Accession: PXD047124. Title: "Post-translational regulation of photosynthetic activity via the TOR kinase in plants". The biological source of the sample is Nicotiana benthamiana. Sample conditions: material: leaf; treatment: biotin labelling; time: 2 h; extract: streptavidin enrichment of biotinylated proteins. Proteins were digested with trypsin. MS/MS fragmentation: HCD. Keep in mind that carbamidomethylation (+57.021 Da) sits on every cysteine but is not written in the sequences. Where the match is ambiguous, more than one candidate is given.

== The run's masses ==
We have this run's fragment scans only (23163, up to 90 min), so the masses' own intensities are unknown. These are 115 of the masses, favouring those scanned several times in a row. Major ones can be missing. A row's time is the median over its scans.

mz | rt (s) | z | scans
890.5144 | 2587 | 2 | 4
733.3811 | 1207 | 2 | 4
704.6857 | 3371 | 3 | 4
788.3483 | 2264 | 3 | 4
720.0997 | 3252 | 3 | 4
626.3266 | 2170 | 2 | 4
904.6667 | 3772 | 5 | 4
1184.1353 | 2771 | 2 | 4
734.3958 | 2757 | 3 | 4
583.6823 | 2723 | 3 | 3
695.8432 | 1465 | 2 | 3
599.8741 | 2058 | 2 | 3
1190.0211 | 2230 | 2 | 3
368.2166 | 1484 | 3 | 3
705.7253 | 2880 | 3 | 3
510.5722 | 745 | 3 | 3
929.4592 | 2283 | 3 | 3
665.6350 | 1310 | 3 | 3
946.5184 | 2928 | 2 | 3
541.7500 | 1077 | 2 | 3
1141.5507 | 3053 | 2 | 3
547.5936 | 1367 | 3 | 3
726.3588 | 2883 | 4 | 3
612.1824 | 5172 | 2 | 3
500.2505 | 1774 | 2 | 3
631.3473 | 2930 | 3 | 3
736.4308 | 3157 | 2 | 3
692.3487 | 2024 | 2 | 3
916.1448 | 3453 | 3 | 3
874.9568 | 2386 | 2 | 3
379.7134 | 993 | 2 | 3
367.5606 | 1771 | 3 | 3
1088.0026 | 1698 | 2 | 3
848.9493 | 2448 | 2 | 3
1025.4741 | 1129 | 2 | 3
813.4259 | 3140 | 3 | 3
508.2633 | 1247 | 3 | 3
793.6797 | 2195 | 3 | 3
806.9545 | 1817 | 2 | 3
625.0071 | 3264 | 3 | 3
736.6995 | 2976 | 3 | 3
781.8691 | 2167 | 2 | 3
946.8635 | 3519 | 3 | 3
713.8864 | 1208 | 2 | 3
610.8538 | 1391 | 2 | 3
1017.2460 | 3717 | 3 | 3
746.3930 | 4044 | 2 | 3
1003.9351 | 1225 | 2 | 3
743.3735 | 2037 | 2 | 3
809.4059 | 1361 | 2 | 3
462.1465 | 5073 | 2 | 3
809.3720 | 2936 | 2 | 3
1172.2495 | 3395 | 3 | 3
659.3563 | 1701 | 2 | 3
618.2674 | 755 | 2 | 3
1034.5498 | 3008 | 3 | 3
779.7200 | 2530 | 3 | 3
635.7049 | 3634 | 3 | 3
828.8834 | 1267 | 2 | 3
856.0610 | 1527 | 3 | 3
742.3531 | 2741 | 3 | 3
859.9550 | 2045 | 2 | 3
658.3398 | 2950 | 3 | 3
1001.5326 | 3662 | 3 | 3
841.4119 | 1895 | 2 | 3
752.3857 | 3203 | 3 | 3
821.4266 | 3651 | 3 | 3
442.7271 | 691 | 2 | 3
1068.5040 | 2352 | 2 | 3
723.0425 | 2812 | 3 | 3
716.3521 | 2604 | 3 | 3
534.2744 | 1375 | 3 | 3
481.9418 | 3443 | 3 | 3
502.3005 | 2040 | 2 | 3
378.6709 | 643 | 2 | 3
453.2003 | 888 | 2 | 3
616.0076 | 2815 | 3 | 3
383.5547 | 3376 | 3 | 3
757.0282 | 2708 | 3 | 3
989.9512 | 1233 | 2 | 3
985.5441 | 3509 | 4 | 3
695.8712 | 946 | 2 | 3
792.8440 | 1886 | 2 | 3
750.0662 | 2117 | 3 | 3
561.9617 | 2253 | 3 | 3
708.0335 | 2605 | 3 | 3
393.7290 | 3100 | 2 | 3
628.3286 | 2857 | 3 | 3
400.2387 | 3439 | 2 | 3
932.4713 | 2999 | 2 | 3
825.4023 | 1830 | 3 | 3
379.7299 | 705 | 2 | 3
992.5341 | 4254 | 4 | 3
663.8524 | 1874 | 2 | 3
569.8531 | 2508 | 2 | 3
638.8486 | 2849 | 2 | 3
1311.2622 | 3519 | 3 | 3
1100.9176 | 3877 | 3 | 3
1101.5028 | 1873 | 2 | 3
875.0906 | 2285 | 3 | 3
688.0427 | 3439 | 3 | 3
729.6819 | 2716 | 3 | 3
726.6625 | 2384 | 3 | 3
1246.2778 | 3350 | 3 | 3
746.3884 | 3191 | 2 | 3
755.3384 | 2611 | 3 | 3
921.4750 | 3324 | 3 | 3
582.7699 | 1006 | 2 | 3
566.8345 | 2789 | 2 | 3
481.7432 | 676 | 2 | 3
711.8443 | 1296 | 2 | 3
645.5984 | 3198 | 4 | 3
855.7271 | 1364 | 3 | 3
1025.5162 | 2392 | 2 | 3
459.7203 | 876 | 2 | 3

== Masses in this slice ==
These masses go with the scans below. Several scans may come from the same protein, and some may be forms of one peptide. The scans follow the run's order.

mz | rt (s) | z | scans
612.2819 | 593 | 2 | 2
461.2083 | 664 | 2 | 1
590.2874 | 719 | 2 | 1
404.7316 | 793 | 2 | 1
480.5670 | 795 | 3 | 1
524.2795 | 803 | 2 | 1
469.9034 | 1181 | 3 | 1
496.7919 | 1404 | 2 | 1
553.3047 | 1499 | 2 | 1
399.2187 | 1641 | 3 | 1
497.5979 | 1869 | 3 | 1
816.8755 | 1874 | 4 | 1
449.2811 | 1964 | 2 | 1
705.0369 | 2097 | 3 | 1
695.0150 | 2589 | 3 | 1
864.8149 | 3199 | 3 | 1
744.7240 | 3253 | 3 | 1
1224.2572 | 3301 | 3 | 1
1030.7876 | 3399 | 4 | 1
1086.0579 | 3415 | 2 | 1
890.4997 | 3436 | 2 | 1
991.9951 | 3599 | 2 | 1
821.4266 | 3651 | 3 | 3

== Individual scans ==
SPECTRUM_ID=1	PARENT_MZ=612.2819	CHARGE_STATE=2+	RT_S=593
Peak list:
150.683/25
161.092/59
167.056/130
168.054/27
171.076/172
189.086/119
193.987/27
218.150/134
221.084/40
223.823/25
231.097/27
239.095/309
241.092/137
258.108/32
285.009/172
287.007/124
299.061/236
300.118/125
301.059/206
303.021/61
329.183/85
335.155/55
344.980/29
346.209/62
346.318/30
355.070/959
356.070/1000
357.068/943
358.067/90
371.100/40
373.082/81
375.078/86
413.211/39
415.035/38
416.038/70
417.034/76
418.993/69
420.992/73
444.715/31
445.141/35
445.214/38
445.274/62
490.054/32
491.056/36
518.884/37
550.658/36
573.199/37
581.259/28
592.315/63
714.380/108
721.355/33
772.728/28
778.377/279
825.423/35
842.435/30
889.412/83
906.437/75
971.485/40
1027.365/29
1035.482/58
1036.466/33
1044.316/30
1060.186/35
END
Annotated peaks: a2 = 161.092, b2-H2O = 171.076, b2 = 189.086, y2 = 218.150, b3-H2O = 300.118, y3-NH3 = 329.183, y3 = 346.209, y8-H2O++ = 444.715, y8-NH3++ = 445.214, y4 = 445.274, y5 = 592.315, y7-CH4SO = 714.380, y6 = 721.355, y7 = 778.377, y8-CH4SO = 842.435, y8-NH3 = 889.412, y8 = 906.437, y9-CH4SO = 971.485, y9 = 1035.482
Match: STEQGEM(+15.99)VQAK
P(correct): 0.99
Protein: phosphoenolpyruvate carboxylase (LOC104214281, A0A1U7VK74, Nicotiana sylvestris)

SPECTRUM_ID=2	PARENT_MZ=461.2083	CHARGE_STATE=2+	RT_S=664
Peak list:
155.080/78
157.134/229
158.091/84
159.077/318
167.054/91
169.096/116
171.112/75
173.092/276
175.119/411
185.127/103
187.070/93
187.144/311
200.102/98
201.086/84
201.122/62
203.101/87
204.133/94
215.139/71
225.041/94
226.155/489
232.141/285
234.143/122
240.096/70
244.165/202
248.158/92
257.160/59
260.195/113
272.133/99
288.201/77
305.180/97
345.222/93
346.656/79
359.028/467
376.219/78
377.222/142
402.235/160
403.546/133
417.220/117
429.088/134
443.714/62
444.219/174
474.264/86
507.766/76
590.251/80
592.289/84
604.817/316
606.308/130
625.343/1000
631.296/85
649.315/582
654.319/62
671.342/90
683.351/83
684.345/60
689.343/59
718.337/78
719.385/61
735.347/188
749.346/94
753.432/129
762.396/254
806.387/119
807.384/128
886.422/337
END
Annotated peaks: y1-NH3 = 158.091, a2 = 159.077, y1 = 175.119, b2 = 187.070, y2 = 232.141, y3 = 345.222, y4 = 474.264, y6-CH4SO = 671.342, y6 = 735.347
Match: GENM(+15.99)ELGR
P(correct): 0.99
Protein: Sucrose-phosphate synthase (LOC104224363, A0A1U7WAN7, Nicotiana sylvestris)

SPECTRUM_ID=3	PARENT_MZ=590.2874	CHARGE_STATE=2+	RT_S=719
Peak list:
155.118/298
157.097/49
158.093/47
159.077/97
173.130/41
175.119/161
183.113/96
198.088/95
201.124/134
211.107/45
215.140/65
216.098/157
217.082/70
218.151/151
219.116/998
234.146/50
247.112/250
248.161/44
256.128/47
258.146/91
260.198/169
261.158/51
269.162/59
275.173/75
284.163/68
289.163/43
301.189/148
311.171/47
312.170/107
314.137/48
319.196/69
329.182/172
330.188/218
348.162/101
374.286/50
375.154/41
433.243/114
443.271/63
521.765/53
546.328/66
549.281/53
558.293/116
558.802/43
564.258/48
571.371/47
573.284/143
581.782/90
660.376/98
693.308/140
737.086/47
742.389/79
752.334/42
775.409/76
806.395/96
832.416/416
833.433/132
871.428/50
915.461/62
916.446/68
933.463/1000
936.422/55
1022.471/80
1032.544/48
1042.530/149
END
Annotated peaks: internal TG = 159.077, b2-CH4SO = 183.113, internal NT-H2O = 198.088, y2-NH3 = 201.124, internal NT = 216.098, y2 = 218.151, a2 = 219.116, b2 = 247.112, internal VTG = 258.146, b3-CH4SO = 284.163, y3-H2O = 301.189, internal INT-H2O = 311.171, y3 = 319.196, internal INT = 329.182, b3 = 348.162, y4 = 433.243, y5 = 546.328, prec-CH4SO++ = 558.293, prec-NH3++ = 581.782, y6 = 660.376, y7 = 775.409, y8 = 832.416, y9-H2O = 915.461, y9-NH3 = 916.446, y9 = 933.463, y10 = 1032.544
Match: M(+15.99)VTGDNINTAK
P(correct): 0.99
Protein: Calcium-transporting ATPase 2, plasma membrane-type-like (LOC107801508, A0AC58SZP1, Nicotiana tabacum)

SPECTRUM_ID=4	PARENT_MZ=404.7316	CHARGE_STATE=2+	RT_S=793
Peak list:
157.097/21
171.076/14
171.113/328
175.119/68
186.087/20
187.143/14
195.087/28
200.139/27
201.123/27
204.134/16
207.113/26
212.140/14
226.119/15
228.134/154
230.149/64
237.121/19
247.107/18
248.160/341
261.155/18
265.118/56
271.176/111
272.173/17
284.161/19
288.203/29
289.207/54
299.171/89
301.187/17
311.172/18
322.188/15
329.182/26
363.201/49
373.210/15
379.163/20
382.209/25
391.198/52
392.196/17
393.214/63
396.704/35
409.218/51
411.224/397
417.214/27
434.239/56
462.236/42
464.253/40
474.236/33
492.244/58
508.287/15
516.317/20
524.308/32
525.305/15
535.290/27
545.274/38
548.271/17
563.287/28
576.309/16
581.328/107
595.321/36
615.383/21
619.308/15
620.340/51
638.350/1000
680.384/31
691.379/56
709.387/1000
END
Annotated peaks: b2 = 171.113, internal AGG = 186.087, a3 = 200.139, b3 = 228.134, y2-H2O = 230.149, internal YT-CO = 237.121, internal YT-H2O = 247.107, y2 = 248.160, internal YT = 265.118, internal AGGI = 299.171, internal GGIY = 391.198, y3-H2O = 393.214, y3 = 411.224, y4 = 524.308, y5 = 581.328, y6-H2O = 620.340, y6 = 638.350, y7-H2O = 691.379, y7 = 709.387
Match: VAGGIYTK
P(correct): 0.99
Protein: H(+)-exporting diphosphatase (NbPPA1.1, A0A238MN04, Nicotiana benthamiana)

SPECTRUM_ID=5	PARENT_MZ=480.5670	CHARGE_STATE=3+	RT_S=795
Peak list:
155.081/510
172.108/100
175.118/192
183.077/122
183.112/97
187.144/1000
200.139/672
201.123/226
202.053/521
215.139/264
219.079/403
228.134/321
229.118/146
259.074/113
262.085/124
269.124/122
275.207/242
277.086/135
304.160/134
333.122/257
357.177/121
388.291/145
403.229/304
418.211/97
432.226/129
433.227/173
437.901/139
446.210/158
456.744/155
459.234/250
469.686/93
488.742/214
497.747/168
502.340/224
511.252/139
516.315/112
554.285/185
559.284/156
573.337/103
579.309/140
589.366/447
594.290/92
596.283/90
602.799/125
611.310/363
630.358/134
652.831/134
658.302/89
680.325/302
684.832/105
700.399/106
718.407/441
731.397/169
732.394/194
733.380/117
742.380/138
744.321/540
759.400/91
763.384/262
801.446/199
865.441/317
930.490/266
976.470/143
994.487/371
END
Annotated peaks: b2-CH4SO = 155.081, b2 = 219.079, b3-CH4SO = 269.124, y2 = 275.207, b3 = 333.122, internal NLE = 357.177, y3 = 388.291, a4 = 418.211, y7++ = 433.227, b4 = 446.210, prec-CH4SO+++ = 459.234, y8-H2O++ = 488.742, y8++ = 497.747, y4 = 502.340, b5-CH4SO = 511.252, y9++ = 554.285, y10-CH4SO++ = 579.309, y5 = 589.366, y10-NH3++ = 602.799, y10++ = 611.310, y11-CH4SO++ = 652.831, y11++ = 684.832, y6-H2O = 700.399, y6 = 718.407, y7-CH4SO = 801.446, y7 = 865.441, y8-CH4SO = 930.490, y8-H2O = 976.470, y8 = 994.487
Match: AM(+15.99)NLEM(+15.99)ESNLKK
P(correct): 0.99
Protein: ATP synthase subunit beta, chloroplastic (atpB, Q3C1J5, Nicotiana sylvestris)

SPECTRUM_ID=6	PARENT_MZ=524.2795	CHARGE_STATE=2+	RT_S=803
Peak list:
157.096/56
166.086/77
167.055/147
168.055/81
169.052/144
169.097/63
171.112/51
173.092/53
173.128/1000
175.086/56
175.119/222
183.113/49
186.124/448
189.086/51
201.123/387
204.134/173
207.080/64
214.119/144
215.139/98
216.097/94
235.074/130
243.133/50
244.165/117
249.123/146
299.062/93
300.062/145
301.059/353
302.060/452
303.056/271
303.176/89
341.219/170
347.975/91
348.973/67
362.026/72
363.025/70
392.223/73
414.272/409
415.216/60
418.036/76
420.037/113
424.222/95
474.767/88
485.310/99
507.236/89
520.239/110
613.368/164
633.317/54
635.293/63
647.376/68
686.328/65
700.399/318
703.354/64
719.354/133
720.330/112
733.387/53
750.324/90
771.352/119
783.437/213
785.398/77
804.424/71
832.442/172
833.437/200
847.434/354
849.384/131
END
Annotated peaks: a2 = 173.128, b2-H2O = 183.113, y2-H2O = 186.124, b2 = 201.123, y2 = 204.134, internal SGA = 216.097, y9-CH4SO++ = 392.223, y4 = 414.272, y9-H2O++ = 415.216, y9++ = 424.222, y5 = 485.310, y7 = 613.368, y8 = 700.399, y9-CH4SO = 783.437, y9 = 847.434
Match: TVM(+15.99)SGAAPLGK
P(correct): 0.99
Protein: 4-coumarate--CoA ligase 1 (4CL1, O24145, Nicotiana tabacum) (or a close relative)

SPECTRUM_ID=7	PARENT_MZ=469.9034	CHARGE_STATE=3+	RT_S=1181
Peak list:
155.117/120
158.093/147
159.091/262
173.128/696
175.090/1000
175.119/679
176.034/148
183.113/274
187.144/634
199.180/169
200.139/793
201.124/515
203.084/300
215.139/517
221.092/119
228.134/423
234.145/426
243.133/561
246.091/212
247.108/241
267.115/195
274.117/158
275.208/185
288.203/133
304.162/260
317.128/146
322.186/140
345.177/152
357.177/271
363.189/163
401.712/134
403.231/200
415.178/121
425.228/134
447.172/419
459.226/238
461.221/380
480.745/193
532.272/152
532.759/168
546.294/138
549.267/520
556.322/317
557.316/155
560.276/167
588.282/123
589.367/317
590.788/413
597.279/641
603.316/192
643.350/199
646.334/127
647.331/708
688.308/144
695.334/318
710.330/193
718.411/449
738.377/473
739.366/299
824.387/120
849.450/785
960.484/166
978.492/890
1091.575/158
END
Compared with scan 5, the neutral mass is about 31.99 Da lighter. Recurring here: that scan's y2, y5 and y6.
Annotated peaks: a2 = 175.090, b2 = 203.084, y2 = 275.208, b3 = 317.128, internal NLE = 357.177, y7++ = 425.228, y8-H2O++ = 480.745, y9++ = 546.294, y5 = 589.367, y10++ = 603.316, y6 = 718.411, y7 = 849.450, y8-H2O = 960.484, y8 = 978.492, y9 = 1091.575
Match: AMNLEMESNLKK
P(correct): 0.99
Protein: ATP synthase subunit beta, chloroplastic (atpB, Q3C1J5, Nicotiana sylvestris)

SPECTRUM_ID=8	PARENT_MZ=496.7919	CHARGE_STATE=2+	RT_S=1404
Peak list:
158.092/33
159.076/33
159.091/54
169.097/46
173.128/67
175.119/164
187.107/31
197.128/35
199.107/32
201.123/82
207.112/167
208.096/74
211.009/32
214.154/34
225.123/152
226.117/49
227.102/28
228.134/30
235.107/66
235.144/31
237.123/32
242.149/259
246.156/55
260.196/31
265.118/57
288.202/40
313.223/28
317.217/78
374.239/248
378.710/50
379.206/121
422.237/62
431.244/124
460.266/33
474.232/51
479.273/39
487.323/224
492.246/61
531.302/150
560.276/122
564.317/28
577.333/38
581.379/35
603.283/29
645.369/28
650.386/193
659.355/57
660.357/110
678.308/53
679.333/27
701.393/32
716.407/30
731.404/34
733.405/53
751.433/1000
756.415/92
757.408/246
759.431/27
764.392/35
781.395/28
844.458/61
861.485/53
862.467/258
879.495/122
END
Annotated peaks: a2 = 214.154, b2-NH3 = 225.123, internal LGG = 228.134, internal TY-CO = 237.123, b2 = 242.149, y2 = 260.196, internal TY = 265.118, y3 = 317.217, y4 = 374.239, y8-H2O++ = 431.244, y5 = 487.323, y6 = 650.386, y7 = 751.433, y8-H2O = 861.485, y8-NH3 = 862.467, y8 = 879.495
Match: LQTYLGGIK
P(correct): 0.99
Protein: Small ribosomal subunit protein uS2c (rps2, Q3C1H0, Nicotiana sylvestris)

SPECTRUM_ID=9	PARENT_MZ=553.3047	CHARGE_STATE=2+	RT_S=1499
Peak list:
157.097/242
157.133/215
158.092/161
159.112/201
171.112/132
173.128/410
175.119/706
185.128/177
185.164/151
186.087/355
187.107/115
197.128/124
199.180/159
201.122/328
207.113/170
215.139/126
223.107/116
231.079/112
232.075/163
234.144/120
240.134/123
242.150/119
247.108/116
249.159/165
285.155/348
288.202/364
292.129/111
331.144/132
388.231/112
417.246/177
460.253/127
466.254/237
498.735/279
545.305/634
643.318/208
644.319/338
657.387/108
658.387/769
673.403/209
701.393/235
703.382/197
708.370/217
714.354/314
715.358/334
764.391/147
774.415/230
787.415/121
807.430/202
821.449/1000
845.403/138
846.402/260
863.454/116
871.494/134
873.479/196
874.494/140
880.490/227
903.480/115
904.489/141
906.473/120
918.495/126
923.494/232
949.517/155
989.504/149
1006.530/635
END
Annotated peaks: b2 = 157.097, y1-NH3 = 158.092, y1 = 175.119, b3 = 285.155, y2 = 288.202, y3 = 417.246, y7-H2O++ = 466.254, y4 = 545.305, y5 = 658.387, y6 = 821.449, y7 = 949.517, y8-NH3 = 989.504, y8 = 1006.530
Match: VGQYIQELR
P(correct): 0.50
Other possibilities: VGQYLQELR, probability 0.50
These differ only by I and L, which have the same mass.
Protein: Rhodanese-like domain-containing protein 11, chloroplastic isoform X1 (LOC104230545, A0A1U7WWJ6, Nicotiana sylvestris)

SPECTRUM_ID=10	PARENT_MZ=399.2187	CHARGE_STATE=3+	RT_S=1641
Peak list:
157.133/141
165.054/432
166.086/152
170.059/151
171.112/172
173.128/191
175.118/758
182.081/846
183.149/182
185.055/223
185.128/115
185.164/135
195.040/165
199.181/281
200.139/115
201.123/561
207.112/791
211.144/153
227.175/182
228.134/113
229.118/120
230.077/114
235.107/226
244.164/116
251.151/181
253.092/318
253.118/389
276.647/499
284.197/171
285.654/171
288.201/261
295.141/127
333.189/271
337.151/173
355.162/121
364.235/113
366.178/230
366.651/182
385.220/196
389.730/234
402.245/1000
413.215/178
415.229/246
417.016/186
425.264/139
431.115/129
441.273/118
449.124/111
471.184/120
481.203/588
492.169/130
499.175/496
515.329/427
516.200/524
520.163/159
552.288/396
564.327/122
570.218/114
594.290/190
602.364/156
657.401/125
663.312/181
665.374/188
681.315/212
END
Annotated peaks: y1 = 175.118, a2 = 201.123, b2 = 229.118, y2 = 288.201, b3 = 366.178, y3-NH3 = 385.220, y3 = 402.245, b4 = 481.203, y4 = 515.329, b5 = 594.290, y5 = 602.364, b6-H2O = 663.312, b6 = 681.315
Match: DIHDISLNLR
P(correct): 0.99
Protein: Sucrose-phosphate synthase (LOC104224363, A0A1U7WAN7, Nicotiana sylvestris)

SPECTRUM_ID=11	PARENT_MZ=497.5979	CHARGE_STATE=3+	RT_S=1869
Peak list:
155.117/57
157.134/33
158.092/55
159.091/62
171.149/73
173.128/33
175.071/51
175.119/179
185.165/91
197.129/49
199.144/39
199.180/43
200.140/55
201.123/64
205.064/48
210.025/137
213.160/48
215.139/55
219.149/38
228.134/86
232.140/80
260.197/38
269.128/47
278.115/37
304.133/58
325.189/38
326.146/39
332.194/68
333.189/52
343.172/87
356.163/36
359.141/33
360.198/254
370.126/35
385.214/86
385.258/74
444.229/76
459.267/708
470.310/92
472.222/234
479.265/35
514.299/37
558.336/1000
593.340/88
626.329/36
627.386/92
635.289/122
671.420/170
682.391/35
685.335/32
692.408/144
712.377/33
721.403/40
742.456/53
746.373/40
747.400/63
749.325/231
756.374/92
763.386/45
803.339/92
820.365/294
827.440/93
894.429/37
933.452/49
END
Annotated peaks: y1-NH3 = 158.092, internal VV-CO = 171.149, y1 = 175.119, internal LV-CO = 185.165, internal VV = 199.144, internal NI-CO = 200.140, internal LV = 213.160, internal NI = 228.134, y2 = 232.140, internal YN = 278.115, internal PNI = 325.189, y3-NH3 = 343.172, b3 = 359.141, y3 = 360.198, a4 = 444.229, y4 = 459.267, b4 = 472.222, y5 = 558.336, b5 = 635.289, y6 = 671.420, b6-CH4SO = 685.335, y7 = 742.456, b6 = 749.325, b7-NH3 = 803.339, b7 = 820.365, b8 = 933.452
Match: M(+15.99)PNIYNALVVQGR
P(correct): 0.99
Protein: ATP synthase subunit beta, chloroplastic (atpB, Q3C1J5, Nicotiana sylvestris)

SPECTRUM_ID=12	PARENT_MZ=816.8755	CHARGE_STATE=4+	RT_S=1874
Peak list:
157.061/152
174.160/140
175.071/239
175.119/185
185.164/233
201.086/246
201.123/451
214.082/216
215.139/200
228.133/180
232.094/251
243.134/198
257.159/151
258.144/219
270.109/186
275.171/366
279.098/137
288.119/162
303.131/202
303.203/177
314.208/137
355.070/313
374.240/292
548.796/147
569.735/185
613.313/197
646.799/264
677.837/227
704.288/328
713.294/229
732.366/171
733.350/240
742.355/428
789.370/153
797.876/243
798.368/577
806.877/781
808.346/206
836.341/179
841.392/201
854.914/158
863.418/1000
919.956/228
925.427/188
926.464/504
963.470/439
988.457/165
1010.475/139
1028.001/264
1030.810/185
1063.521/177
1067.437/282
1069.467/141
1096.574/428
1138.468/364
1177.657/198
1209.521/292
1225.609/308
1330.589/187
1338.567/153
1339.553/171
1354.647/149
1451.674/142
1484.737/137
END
Annotated peaks: b2-H2O = 157.061, b2 = 175.071, internal AE = 201.086, internal SL = 201.123, b3-H2O = 214.082, internal IE-CO = 215.139, internal IN = 228.133, b3 = 232.094, internal IE = 243.134, y2-H2O = 257.159, y2-NH3 = 258.144, internal AES-H2O = 270.109, y2 = 275.171, internal AES = 288.119, b4 = 303.131, internal SLI = 314.208, y3 = 374.240, y10++ = 548.796, b12++ = 569.735, y11++ = 613.313, y12++ = 677.837, b15-H2O++ = 704.288, b15++ = 713.294, y13-H2O++ = 733.350, y13++ = 742.355, y14-H2O++ = 797.876, y14-NH3++ = 798.368, y14++ = 806.877, y15-NH3++ = 854.914, y15++ = 863.418, y16++ = 919.956, y8 = 926.464, y17++ = 963.470, y18++ = 1028.001, y19++ = 1063.521, b11 = 1067.437, y10 = 1096.574, b12 = 1138.468, b13 = 1209.521, y11 = 1225.609, b14 = 1338.567, y12 = 1354.647
Match: SSGAADDKN(+0.98)GYAAESLIEEEEGINDHSVVQK with an M+1 precursor
P(correct): 0.90
Protein: H(+)-exporting diphosphatase (NbPPA1.1, A0A238MN04, Nicotiana benthamiana)

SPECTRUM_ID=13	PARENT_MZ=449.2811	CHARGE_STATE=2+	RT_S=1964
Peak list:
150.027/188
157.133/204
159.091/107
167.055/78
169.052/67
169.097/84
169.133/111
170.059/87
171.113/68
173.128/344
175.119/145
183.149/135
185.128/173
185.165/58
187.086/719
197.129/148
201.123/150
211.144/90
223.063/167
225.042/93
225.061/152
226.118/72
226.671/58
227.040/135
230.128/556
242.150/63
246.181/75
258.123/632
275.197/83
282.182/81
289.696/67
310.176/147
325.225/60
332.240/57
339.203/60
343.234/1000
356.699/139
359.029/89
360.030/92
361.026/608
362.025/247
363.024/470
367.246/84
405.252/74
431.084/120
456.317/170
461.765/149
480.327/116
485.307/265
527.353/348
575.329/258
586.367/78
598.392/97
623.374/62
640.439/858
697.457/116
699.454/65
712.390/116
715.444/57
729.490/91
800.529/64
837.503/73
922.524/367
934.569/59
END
Annotated peaks: imm(W) = 159.091, a2 = 230.128, y2 = 246.181, b2 = 258.123, internal ALP = 282.182, y3-H2O = 325.225, y3 = 343.234, y7-NH3++ = 405.252, y4 = 456.317, y5 = 527.353, y6 = 640.439
Match: AWLALPVK
P(correct): 0.99
Protein: ERBB-3 BINDING PROTEIN 1 (LOC104223493, A0A1U7VZQ1, Nicotiana sylvestris)

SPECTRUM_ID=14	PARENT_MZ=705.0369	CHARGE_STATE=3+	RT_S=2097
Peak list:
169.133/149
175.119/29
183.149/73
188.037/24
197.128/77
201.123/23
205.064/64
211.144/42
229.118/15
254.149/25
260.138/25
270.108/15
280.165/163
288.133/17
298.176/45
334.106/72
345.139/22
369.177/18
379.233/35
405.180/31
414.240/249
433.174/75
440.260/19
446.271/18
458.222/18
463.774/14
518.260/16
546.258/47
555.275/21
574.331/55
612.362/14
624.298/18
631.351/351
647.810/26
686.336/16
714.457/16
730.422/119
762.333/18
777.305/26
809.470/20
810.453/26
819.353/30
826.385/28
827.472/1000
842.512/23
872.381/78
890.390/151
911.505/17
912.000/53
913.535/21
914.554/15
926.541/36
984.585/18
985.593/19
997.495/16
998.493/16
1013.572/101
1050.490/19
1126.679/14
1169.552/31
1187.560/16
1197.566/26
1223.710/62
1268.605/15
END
Annotated peaks: internal VP-CO = 169.133, y1 = 175.119, internal PI-CO = 183.149, internal VP = 197.128, internal IS = 201.123, b2 = 205.064, internal PI = 211.144, internal EV = 229.118, internal PVG = 254.149, b3-CH4SO = 270.108, internal PIS-H2O = 280.165, internal PIS = 298.176, b3 = 334.106, internal DTGA = 345.139, b4-CH4SO = 369.177, a4 = 405.180, y9++ = 414.240, b4 = 433.174, y4 = 446.271, y10++ = 463.774, a5 = 518.260, b5 = 546.258, y6 = 574.331, y13++ = 612.362, y7 = 631.351, y8 = 730.422, b7 = 762.333, y9-NH3 = 810.453, b8 = 819.353, y9 = 827.472, b9-H2O = 872.381, b9 = 890.390, y10 = 926.541, y11 = 1013.572, b12-H2O = 1169.552, b12 = 1187.560, y13 = 1223.710
Match: GM(+15.99)EVIDTGAPISVPVGGATLGR
P(correct): 0.99
Protein: ATP synthase subunit beta, chloroplastic (atpB, Q3C1J5, Nicotiana sylvestris)

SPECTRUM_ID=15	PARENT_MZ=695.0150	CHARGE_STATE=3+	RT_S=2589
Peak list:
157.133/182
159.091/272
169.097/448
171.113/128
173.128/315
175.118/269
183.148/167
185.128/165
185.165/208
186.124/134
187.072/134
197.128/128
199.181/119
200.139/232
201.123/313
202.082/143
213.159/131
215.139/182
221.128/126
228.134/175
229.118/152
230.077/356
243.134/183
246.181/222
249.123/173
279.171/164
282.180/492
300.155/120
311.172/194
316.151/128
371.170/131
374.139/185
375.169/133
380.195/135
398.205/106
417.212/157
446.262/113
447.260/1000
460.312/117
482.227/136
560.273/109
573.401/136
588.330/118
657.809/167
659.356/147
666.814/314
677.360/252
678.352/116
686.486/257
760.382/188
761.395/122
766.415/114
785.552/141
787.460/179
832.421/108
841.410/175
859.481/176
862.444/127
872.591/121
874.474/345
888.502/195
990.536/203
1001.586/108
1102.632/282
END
Annotated peaks: a2 = 202.082, b2 = 230.077, y4 = 460.312, y5 = 573.401, y6 = 686.486, y7 = 785.552, y8 = 872.591
Match: DNIDEM(+15.99)SSTNSSVLLSILK with an M+1 precursor
P(correct): 0.90
Protein: Sucrose-phosphate synthase (LOC104224363, A0A1U7WAN7, Nicotiana sylvestris)

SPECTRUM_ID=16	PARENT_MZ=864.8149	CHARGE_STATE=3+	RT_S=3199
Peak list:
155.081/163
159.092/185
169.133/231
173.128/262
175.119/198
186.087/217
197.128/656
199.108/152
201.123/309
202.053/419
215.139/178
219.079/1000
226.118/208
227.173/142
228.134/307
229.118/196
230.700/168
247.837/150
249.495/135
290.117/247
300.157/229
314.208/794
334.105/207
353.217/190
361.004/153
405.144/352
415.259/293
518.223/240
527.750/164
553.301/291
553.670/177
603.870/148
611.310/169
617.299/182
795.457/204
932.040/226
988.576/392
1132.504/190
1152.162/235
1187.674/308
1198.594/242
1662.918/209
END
Annotated peaks: b2-CH4SO = 155.081, b2 = 219.079, b3-CH4SO = 226.118, b3 = 290.117, internal ADL = 300.157, y3 = 314.208, internal M(+15.99)AD = 334.105, b4 = 405.144, y4 = 415.259, b5 = 518.223, b6-CH4SO = 553.301, b6 = 617.299, y17++ = 932.040, y18++ = 988.576, y21++ = 1152.162, y22++ = 1187.674
Match: AM(+15.99)ADLVLGN(+0.98)LEAHFLNKPLLTPVV
P(correct): 0.35
Other possibilities: AM(+15.99)ADLVLGNLEAHFLN(+0.98)KPLLTPVV, probability 0.35; AM(+15.99)ADLVLGNLEAHFLNKPLLTPVV with an M+1 precursor, probability 0.20
Either deamidation, or the instrument picked a heavier isotope.
Protein: Glyoxylate/hydroxypyruvate/pyruvate reductase 2KGR-like (LOC107815351, A0A1S4C5C0, Nicotiana tabacum)

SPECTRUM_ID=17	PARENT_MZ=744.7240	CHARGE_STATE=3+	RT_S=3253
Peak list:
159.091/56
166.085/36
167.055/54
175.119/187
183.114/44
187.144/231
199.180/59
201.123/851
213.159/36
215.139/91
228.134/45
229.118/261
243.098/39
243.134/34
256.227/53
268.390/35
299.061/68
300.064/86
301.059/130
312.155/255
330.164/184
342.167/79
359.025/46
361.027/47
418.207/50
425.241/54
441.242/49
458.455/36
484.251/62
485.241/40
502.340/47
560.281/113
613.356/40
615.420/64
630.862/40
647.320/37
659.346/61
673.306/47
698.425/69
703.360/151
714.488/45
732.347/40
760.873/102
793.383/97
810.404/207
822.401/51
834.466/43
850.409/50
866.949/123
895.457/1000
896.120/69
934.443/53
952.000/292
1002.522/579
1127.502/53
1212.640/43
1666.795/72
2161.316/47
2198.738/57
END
Annotated peaks: y1 = 175.119, internal IT-CO = 187.144, a2 = 201.123, internal LV = 213.159, internal IT = 215.139, b2 = 229.118, b3-H2O = 312.155, b3 = 330.164, y3 = 418.207, b4-H2O = 425.241, b6 = 613.356, y11++ = 703.360, y12++ = 760.873, y6 = 793.383, y13++ = 810.404, y14++ = 866.949, y15++ = 895.457, y16++ = 952.000, y17++ = 1002.522
Match: DITLGLVDLLRDDFVEQDR
P(correct): 0.75

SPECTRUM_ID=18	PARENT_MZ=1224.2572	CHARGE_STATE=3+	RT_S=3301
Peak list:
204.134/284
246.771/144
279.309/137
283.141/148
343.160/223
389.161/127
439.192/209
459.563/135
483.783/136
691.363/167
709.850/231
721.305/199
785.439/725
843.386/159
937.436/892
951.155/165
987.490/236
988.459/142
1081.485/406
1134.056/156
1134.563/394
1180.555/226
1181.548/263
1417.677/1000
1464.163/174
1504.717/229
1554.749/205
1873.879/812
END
Annotated peaks: y2 = 204.134, internal PAN = 283.141, b4-H2O = 343.160, y7 = 785.439, y18++ = 937.436, y9 = 987.490, b10 = 1081.485, y10 = 1134.563, b11 = 1180.555, b11 M+1 = 1181.548, y13 = 1417.677, y14 = 1504.717, y18 = 1873.879
Match: SSSVFDDPFVVLESTSVPANSSPGEFSDPLEEIGK with an M+1 precursor
P(correct): 0.90
Protein: Auxilin-related protein 2-like (LOC104245357, A0A1U7Y555, Nicotiana sylvestris)

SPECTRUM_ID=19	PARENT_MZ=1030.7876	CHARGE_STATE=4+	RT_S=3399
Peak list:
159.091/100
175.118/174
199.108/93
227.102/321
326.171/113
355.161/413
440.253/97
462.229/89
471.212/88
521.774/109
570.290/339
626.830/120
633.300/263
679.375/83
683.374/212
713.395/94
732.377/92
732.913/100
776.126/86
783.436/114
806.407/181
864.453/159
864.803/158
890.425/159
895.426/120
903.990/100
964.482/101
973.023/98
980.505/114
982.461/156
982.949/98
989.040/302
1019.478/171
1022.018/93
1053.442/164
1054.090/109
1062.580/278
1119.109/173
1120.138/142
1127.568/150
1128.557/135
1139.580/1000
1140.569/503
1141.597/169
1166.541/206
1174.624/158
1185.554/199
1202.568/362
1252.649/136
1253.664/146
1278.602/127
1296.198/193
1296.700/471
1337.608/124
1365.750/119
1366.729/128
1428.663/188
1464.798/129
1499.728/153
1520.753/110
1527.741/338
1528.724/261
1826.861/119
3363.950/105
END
Annotated peaks: y1 = 175.118, internal EP-CO = 199.108, internal EP = 227.102, internal PEV = 326.171, internal PEQ = 355.161, y10++ = 521.774, y11++ = 570.290, y12++ = 626.830, b8 = 683.374, y14++ = 732.913, y8 = 806.407, y24+++ = 864.453, y17++ = 903.990, y19++ = 989.040, y20++ = 1062.580, y21++ = 1119.109, y11 = 1139.580, y22-NH3++ = 1174.624, b12-NH3 = 1185.554, b12 = 1202.568, y12 = 1252.649, y24++ = 1296.198, y24++ M+1 = 1296.700, y13 = 1365.750, b14 = 1428.663, y14 = 1464.798, a15 = 1499.728, b15 = 1527.741
Match: LGGAGLDVFENEPEVPEQLFGLENVVLLPHVGSGTVETR with an M+2 precursor
P(correct): 0.90
Protein: Glyoxylate/hydroxypyruvate/pyruvate reductase 2KGR-like (LOC107815351, A0A1S4C5C0, Nicotiana tabacum)

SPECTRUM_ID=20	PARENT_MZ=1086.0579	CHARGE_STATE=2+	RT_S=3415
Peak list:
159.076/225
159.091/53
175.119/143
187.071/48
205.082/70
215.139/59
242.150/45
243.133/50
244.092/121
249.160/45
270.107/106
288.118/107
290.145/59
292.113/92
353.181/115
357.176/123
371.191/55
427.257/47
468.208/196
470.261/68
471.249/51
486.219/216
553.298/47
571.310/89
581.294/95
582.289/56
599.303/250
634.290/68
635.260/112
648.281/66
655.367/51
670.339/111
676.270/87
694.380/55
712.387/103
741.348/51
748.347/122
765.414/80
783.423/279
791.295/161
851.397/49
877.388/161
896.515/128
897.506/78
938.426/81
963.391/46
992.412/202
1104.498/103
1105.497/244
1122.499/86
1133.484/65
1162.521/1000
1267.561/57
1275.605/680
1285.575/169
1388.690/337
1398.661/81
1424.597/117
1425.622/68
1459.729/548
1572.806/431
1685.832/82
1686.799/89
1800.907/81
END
Annotated peaks: y1 = 175.119, a2 = 215.139, internal LQ = 242.150, b2 = 243.133, internal QD = 244.092, y2 = 290.145, b3-H2O = 353.181, internal LQD = 357.176, b3 = 371.191, b4-H2O = 468.208, internal LQDI = 470.261, b4 = 486.219, a5 = 571.310, b5-H2O = 581.294, b5 = 599.303, y5 = 635.260, b6-H2O = 694.380, b6 = 712.387, y6 = 748.347, b7-H2O = 765.414, b7 = 783.423, y7 = 877.388, b8 = 896.515, y8 = 992.412, y9 = 1105.497, y10 = 1162.521, y11 = 1275.605, y12 = 1388.690, y13 = 1459.729, y14 = 1572.806, y16 = 1800.907
Match: ELQDIIAILGLDELSEEDR
P(correct): 0.99
Protein: ATP synthase subunit beta, chloroplastic (atpB, Q3C1J5, Nicotiana sylvestris)

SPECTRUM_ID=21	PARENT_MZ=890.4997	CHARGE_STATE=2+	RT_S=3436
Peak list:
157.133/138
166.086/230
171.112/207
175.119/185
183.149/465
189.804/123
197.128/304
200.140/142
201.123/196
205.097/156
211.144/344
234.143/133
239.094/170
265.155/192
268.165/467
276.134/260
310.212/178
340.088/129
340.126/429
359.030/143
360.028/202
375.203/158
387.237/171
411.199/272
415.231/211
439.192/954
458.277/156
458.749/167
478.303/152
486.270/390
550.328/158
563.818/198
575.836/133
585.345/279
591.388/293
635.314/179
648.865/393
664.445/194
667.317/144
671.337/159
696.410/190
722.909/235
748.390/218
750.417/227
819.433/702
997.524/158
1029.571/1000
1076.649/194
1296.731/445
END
Annotated peaks: no assignments
Match: no reliable match

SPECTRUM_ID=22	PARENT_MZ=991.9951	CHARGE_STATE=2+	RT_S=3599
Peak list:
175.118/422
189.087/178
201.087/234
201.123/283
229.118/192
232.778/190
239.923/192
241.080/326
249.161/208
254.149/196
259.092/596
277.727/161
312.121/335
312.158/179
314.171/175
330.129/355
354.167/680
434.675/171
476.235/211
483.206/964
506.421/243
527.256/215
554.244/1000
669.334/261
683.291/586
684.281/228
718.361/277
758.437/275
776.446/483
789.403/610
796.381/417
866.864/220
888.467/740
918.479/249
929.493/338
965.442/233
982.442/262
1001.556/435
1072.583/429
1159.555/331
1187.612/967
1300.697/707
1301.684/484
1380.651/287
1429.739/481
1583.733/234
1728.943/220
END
Annotated peaks: internal EA = 201.087, internal ID-CO = 201.123, internal ID = 229.118, internal EE-H2O = 241.080, internal EE = 259.092, internal EEA-H2O = 312.121, internal AEI = 314.171, internal EEA = 330.129, b3 = 354.167, y4 = 476.235, b4 = 483.206, b5 = 554.244, b6 = 683.291, y6 = 718.361, y7 = 789.403, b7 = 796.381, y8 = 888.467, b9 = 982.442, y9 = 1001.556, y10 = 1072.583, y11 = 1187.612, y12 = 1300.697, y13 = 1429.739
Match: (-17.03)-QLEEAEIDAIVAEIEAEK
P(correct): 0.99
Protein: Proteasome subunit alpha type (LOC104242240, A0A1U7XU73, Nicotiana sylvestris)

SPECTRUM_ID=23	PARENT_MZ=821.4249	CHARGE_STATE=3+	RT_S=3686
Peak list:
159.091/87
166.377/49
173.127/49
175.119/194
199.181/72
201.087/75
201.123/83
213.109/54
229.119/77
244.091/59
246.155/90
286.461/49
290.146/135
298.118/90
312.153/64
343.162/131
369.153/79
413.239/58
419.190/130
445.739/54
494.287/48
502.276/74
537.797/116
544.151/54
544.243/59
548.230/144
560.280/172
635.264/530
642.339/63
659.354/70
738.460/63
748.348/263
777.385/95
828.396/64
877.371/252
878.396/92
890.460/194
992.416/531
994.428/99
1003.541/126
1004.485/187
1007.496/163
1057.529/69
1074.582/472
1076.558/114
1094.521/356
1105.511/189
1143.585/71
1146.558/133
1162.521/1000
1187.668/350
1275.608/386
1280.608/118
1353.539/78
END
Against scan 20, this peptide measures about 291.15 Da heavier. Recurring here: scan 20's y1, y2, y5, y6, y8, y9, y10 and y11. Moved by the same mass: scan 20's b4 to 777.385 (b6 here), b5 to 890.460 (b7 here), b6 to 1003.541 (b8 here), b7 to 1074.582 (b9 here), b8 to 1187.668 (b10 here).
Annotated peaks: internal LS-CO = 173.127, y1 = 175.119, internal LS = 201.123, internal DI = 229.119, internal QD = 244.091, y2 = 290.146, internal DIIA = 413.239, y3 = 419.190, b7++ = 445.739, b8++ = 502.276, b9++ = 537.797, y9-H2O++ = 544.243, y4 = 548.230, y5 = 635.264, y6 = 748.348, b6 = 777.385, b7 = 890.460, y8 = 992.416, b8 = 1003.541, b9 = 1074.582, y9 = 1105.511, y10 = 1162.521, b10 = 1187.668, y11 = 1275.608
Match: YKELQDIIAILGLDELSEEDR
P(correct): 0.99
Protein: ATP synthase subunit beta, chloroplastic (atpB, Q3C1J5, Nicotiana sylvestris)

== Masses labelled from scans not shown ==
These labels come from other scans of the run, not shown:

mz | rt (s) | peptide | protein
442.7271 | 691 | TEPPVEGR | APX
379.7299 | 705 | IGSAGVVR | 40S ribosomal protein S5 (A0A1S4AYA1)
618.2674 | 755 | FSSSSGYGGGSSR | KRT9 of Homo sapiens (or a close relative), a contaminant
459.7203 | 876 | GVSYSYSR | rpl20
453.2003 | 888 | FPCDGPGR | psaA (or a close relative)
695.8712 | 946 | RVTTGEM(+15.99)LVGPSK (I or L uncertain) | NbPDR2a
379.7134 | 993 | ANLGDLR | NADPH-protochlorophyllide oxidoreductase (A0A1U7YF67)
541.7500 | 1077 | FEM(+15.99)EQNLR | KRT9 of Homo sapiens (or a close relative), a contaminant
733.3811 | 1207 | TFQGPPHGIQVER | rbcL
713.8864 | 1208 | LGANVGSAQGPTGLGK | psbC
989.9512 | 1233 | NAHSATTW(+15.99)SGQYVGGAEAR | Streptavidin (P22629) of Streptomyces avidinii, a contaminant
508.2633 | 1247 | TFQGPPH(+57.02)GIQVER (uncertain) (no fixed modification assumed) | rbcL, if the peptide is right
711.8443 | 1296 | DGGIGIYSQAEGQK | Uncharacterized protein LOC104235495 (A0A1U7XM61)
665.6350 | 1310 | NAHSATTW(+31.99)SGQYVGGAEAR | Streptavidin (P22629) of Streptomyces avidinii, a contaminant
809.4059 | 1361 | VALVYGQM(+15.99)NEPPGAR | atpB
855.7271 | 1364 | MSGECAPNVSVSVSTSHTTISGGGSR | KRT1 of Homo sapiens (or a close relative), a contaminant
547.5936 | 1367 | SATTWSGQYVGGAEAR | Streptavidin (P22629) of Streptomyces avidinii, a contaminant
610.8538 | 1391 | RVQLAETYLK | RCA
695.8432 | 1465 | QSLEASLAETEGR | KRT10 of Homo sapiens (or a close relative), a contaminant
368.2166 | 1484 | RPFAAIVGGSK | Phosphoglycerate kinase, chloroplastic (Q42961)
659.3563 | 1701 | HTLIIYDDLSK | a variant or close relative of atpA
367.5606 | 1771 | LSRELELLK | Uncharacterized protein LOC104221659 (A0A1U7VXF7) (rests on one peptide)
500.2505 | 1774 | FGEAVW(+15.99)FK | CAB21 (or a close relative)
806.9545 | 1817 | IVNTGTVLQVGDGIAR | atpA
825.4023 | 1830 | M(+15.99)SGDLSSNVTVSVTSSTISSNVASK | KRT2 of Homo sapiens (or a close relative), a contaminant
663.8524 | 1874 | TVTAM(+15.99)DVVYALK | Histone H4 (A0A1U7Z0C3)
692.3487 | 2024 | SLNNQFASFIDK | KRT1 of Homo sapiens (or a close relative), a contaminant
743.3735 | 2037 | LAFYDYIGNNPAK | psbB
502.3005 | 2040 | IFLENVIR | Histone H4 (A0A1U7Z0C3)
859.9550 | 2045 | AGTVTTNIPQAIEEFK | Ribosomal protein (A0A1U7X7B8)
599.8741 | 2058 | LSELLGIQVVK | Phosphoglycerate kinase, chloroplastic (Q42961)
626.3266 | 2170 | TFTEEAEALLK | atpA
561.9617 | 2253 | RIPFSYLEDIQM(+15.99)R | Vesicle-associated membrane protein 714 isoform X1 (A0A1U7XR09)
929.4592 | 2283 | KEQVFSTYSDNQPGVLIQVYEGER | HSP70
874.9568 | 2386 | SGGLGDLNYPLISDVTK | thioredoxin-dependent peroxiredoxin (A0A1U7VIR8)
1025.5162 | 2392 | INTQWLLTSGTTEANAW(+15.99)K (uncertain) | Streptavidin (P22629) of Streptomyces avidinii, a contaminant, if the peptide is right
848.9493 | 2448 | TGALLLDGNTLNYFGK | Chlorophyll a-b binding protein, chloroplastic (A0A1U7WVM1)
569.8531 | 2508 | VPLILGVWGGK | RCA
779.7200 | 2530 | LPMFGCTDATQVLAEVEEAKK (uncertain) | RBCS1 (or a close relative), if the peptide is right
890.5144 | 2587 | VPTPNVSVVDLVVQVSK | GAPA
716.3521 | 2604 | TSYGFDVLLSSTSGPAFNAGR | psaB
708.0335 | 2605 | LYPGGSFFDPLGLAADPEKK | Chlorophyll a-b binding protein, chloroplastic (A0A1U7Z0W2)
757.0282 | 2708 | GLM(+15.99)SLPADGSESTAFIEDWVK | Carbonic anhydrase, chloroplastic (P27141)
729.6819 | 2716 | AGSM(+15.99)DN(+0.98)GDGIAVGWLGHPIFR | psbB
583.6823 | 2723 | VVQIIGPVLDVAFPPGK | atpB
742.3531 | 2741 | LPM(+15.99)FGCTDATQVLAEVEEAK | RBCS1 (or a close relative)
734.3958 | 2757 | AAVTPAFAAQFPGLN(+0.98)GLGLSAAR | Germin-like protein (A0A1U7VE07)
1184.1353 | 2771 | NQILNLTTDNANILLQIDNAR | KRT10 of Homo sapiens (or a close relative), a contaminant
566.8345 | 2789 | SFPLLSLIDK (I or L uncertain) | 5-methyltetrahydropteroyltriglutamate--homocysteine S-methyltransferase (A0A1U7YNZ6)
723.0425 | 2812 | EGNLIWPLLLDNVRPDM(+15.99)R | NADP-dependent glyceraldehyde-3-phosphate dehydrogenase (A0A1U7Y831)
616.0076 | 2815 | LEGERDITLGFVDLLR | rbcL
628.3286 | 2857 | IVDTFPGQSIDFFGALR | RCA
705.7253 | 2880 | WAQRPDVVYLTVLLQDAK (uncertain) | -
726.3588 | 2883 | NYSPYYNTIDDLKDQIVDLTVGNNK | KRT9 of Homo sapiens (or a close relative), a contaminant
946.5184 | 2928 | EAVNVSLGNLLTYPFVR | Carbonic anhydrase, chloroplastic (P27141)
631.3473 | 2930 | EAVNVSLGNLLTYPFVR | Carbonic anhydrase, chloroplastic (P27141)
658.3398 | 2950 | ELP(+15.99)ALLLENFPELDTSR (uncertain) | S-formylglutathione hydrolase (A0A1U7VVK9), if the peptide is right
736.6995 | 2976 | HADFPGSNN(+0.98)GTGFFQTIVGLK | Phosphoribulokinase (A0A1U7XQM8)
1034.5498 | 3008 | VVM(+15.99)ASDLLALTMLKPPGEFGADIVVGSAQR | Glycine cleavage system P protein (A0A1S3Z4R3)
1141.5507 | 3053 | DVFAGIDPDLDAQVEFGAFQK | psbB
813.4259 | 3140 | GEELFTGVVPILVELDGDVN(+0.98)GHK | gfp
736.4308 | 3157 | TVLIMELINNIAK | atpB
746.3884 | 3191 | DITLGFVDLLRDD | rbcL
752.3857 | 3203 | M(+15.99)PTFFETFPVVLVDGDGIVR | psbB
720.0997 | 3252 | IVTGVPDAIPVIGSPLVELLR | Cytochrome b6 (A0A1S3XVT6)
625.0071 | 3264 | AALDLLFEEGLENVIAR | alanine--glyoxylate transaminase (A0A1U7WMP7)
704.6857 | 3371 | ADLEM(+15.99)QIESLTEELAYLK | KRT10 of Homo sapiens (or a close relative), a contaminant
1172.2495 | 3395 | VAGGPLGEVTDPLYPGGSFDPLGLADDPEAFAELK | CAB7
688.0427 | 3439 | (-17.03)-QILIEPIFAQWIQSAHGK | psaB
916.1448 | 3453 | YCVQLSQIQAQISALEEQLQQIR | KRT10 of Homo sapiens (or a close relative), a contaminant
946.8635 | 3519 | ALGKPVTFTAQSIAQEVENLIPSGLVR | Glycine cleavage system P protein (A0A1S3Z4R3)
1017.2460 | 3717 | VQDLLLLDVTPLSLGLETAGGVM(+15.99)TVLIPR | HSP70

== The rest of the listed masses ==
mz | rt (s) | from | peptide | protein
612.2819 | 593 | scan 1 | STEQGEM(+15.99)VQAK | phosphoenolpyruvate carboxylase (A0A1U7VK74)
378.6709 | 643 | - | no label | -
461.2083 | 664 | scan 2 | GENM(+15.99)ELGR | Sucrose-phosphate synthase (A0A1U7WAN7)
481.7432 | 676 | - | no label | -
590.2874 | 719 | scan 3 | M(+15.99)VTGDNINTAK | Calcium-transporting ATPase 2, plasma membrane-type-like (A0AC58SZP1)
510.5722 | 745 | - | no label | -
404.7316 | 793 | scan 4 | VAGGIYTK | NbPPA1.1
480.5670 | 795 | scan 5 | AM(+15.99)NLEM(+15.99)ESNLKK | atpB
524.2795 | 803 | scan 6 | TVM(+15.99)SGAAPLGK | 4CL1 (or a close relative)
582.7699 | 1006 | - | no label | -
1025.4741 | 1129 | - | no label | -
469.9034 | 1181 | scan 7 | AMNLEMESNLKK | atpB
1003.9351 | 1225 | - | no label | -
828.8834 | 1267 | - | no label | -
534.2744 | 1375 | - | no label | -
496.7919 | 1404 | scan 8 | LQTYLGGIK | rps2
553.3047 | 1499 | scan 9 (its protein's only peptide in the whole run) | VGQYIQELR (I or L uncertain) | Rhodanese-like domain-containing protein 11, chloroplastic isoform X1 (A0A1U7WWJ6) (rests on one peptide)
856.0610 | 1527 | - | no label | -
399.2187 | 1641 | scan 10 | DIHDISLNLR | Sucrose-phosphate synthase (A0A1U7WAN7)
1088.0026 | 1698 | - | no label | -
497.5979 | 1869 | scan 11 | M(+15.99)PNIYNALVVQGR | atpB
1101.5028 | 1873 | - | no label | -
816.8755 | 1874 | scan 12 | SSGAADDKN(+0.98)GYAAESLIEEEEGINDHSVVQK with an M+1 precursor | NbPPA1.1
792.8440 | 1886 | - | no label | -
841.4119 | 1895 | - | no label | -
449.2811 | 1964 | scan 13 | AWLALPVK | ERBB-3 BINDING PROTEIN 1 (A0A1U7VZQ1)
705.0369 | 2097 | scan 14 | GM(+15.99)EVIDTGAPISVPVGGATLGR | atpB
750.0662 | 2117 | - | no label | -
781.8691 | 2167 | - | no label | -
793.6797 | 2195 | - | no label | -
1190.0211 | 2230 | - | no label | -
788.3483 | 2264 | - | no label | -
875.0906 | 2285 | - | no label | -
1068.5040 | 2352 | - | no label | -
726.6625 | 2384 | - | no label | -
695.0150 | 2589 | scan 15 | DNIDEM(+15.99)SSTNSSVLLSILK with an M+1 precursor | Sucrose-phosphate synthase (A0A1U7WAN7)
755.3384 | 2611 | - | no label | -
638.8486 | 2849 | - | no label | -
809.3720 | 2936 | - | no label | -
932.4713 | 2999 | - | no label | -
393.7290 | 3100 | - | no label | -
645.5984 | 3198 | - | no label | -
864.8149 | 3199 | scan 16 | AM(+15.99)ADLVLGN(+0.98)LEAHFLNKPLLTPVV (uncertain) | Glyoxylate/hydroxypyruvate/pyruvate reductase 2KGR-like (A0A1S4C5C0)
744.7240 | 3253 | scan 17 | DITLGLVDLLRDDFVEQDR (uncertain) | -
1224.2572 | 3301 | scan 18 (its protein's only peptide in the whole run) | SSSVFDDPFVVLESTSVPANSSPGEFSDPLEEIGK with an M+1 precursor | Auxilin-related protein 2-like (A0A1U7Y555) (rests on one peptide)
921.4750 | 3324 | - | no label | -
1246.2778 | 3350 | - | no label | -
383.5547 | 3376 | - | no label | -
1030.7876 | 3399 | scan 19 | LGGAGLDVFENEPEVPEQLFGLENVVLLPHVGSGTVETR with an M+2 precursor | Glyoxylate/hydroxypyruvate/pyruvate reductase 2KGR-like (A0A1S4C5C0)
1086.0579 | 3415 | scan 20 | ELQDIIAILGLDELSEEDR | atpB
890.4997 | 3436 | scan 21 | no label | -
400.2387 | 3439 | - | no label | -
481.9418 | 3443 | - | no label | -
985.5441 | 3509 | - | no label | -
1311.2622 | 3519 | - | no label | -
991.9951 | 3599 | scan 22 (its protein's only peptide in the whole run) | (-17.03)-QLEEAEIDAIVAEIEAEK | Proteasome subunit alpha type (A0A1U7XU73) (rests on one peptide)
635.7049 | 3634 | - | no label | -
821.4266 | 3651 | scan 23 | YKELQDIIAILGLDELSEEDR | atpB
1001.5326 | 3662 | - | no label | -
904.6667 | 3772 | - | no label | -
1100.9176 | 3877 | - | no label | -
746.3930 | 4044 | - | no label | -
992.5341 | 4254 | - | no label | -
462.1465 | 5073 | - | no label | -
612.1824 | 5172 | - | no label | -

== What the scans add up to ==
- Scans 2, 10 and 15: 3 peptides of Sucrose-phosphate synthase (LOC104224363, A0A1U7WAN7, Nicotiana sylvestris). These scans cover residues 179-186, 516-534 and 695-704 of its 1054 residues.
- Scans 4 and 12: 2 peptides of H(+)-exporting diphosphatase (NbPPA1.1, A0A238MN04, Nicotiana benthamiana). These scans cover residues 43-73 and 243-250 of its 766 residues.
- Scans 5, 7, 11, 14, 20 and 23: 5 peptides of ATP synthase subunit beta, chloroplastic (atpB, Q3C1J5, Nicotiana sylvestris). These scans cover residues 40-52, 88-109, 398-418 and 487-498 of its 498 residues.
- Scans 16 and 19: 2 peptides of Glyoxylate/hydroxypyruvate/pyruvate reductase 2KGR-like (LOC107815351, A0A1S4C5C0, Nicotiana tabacum). These scans cover residues 250-288 and 290-313 of its 313 residues.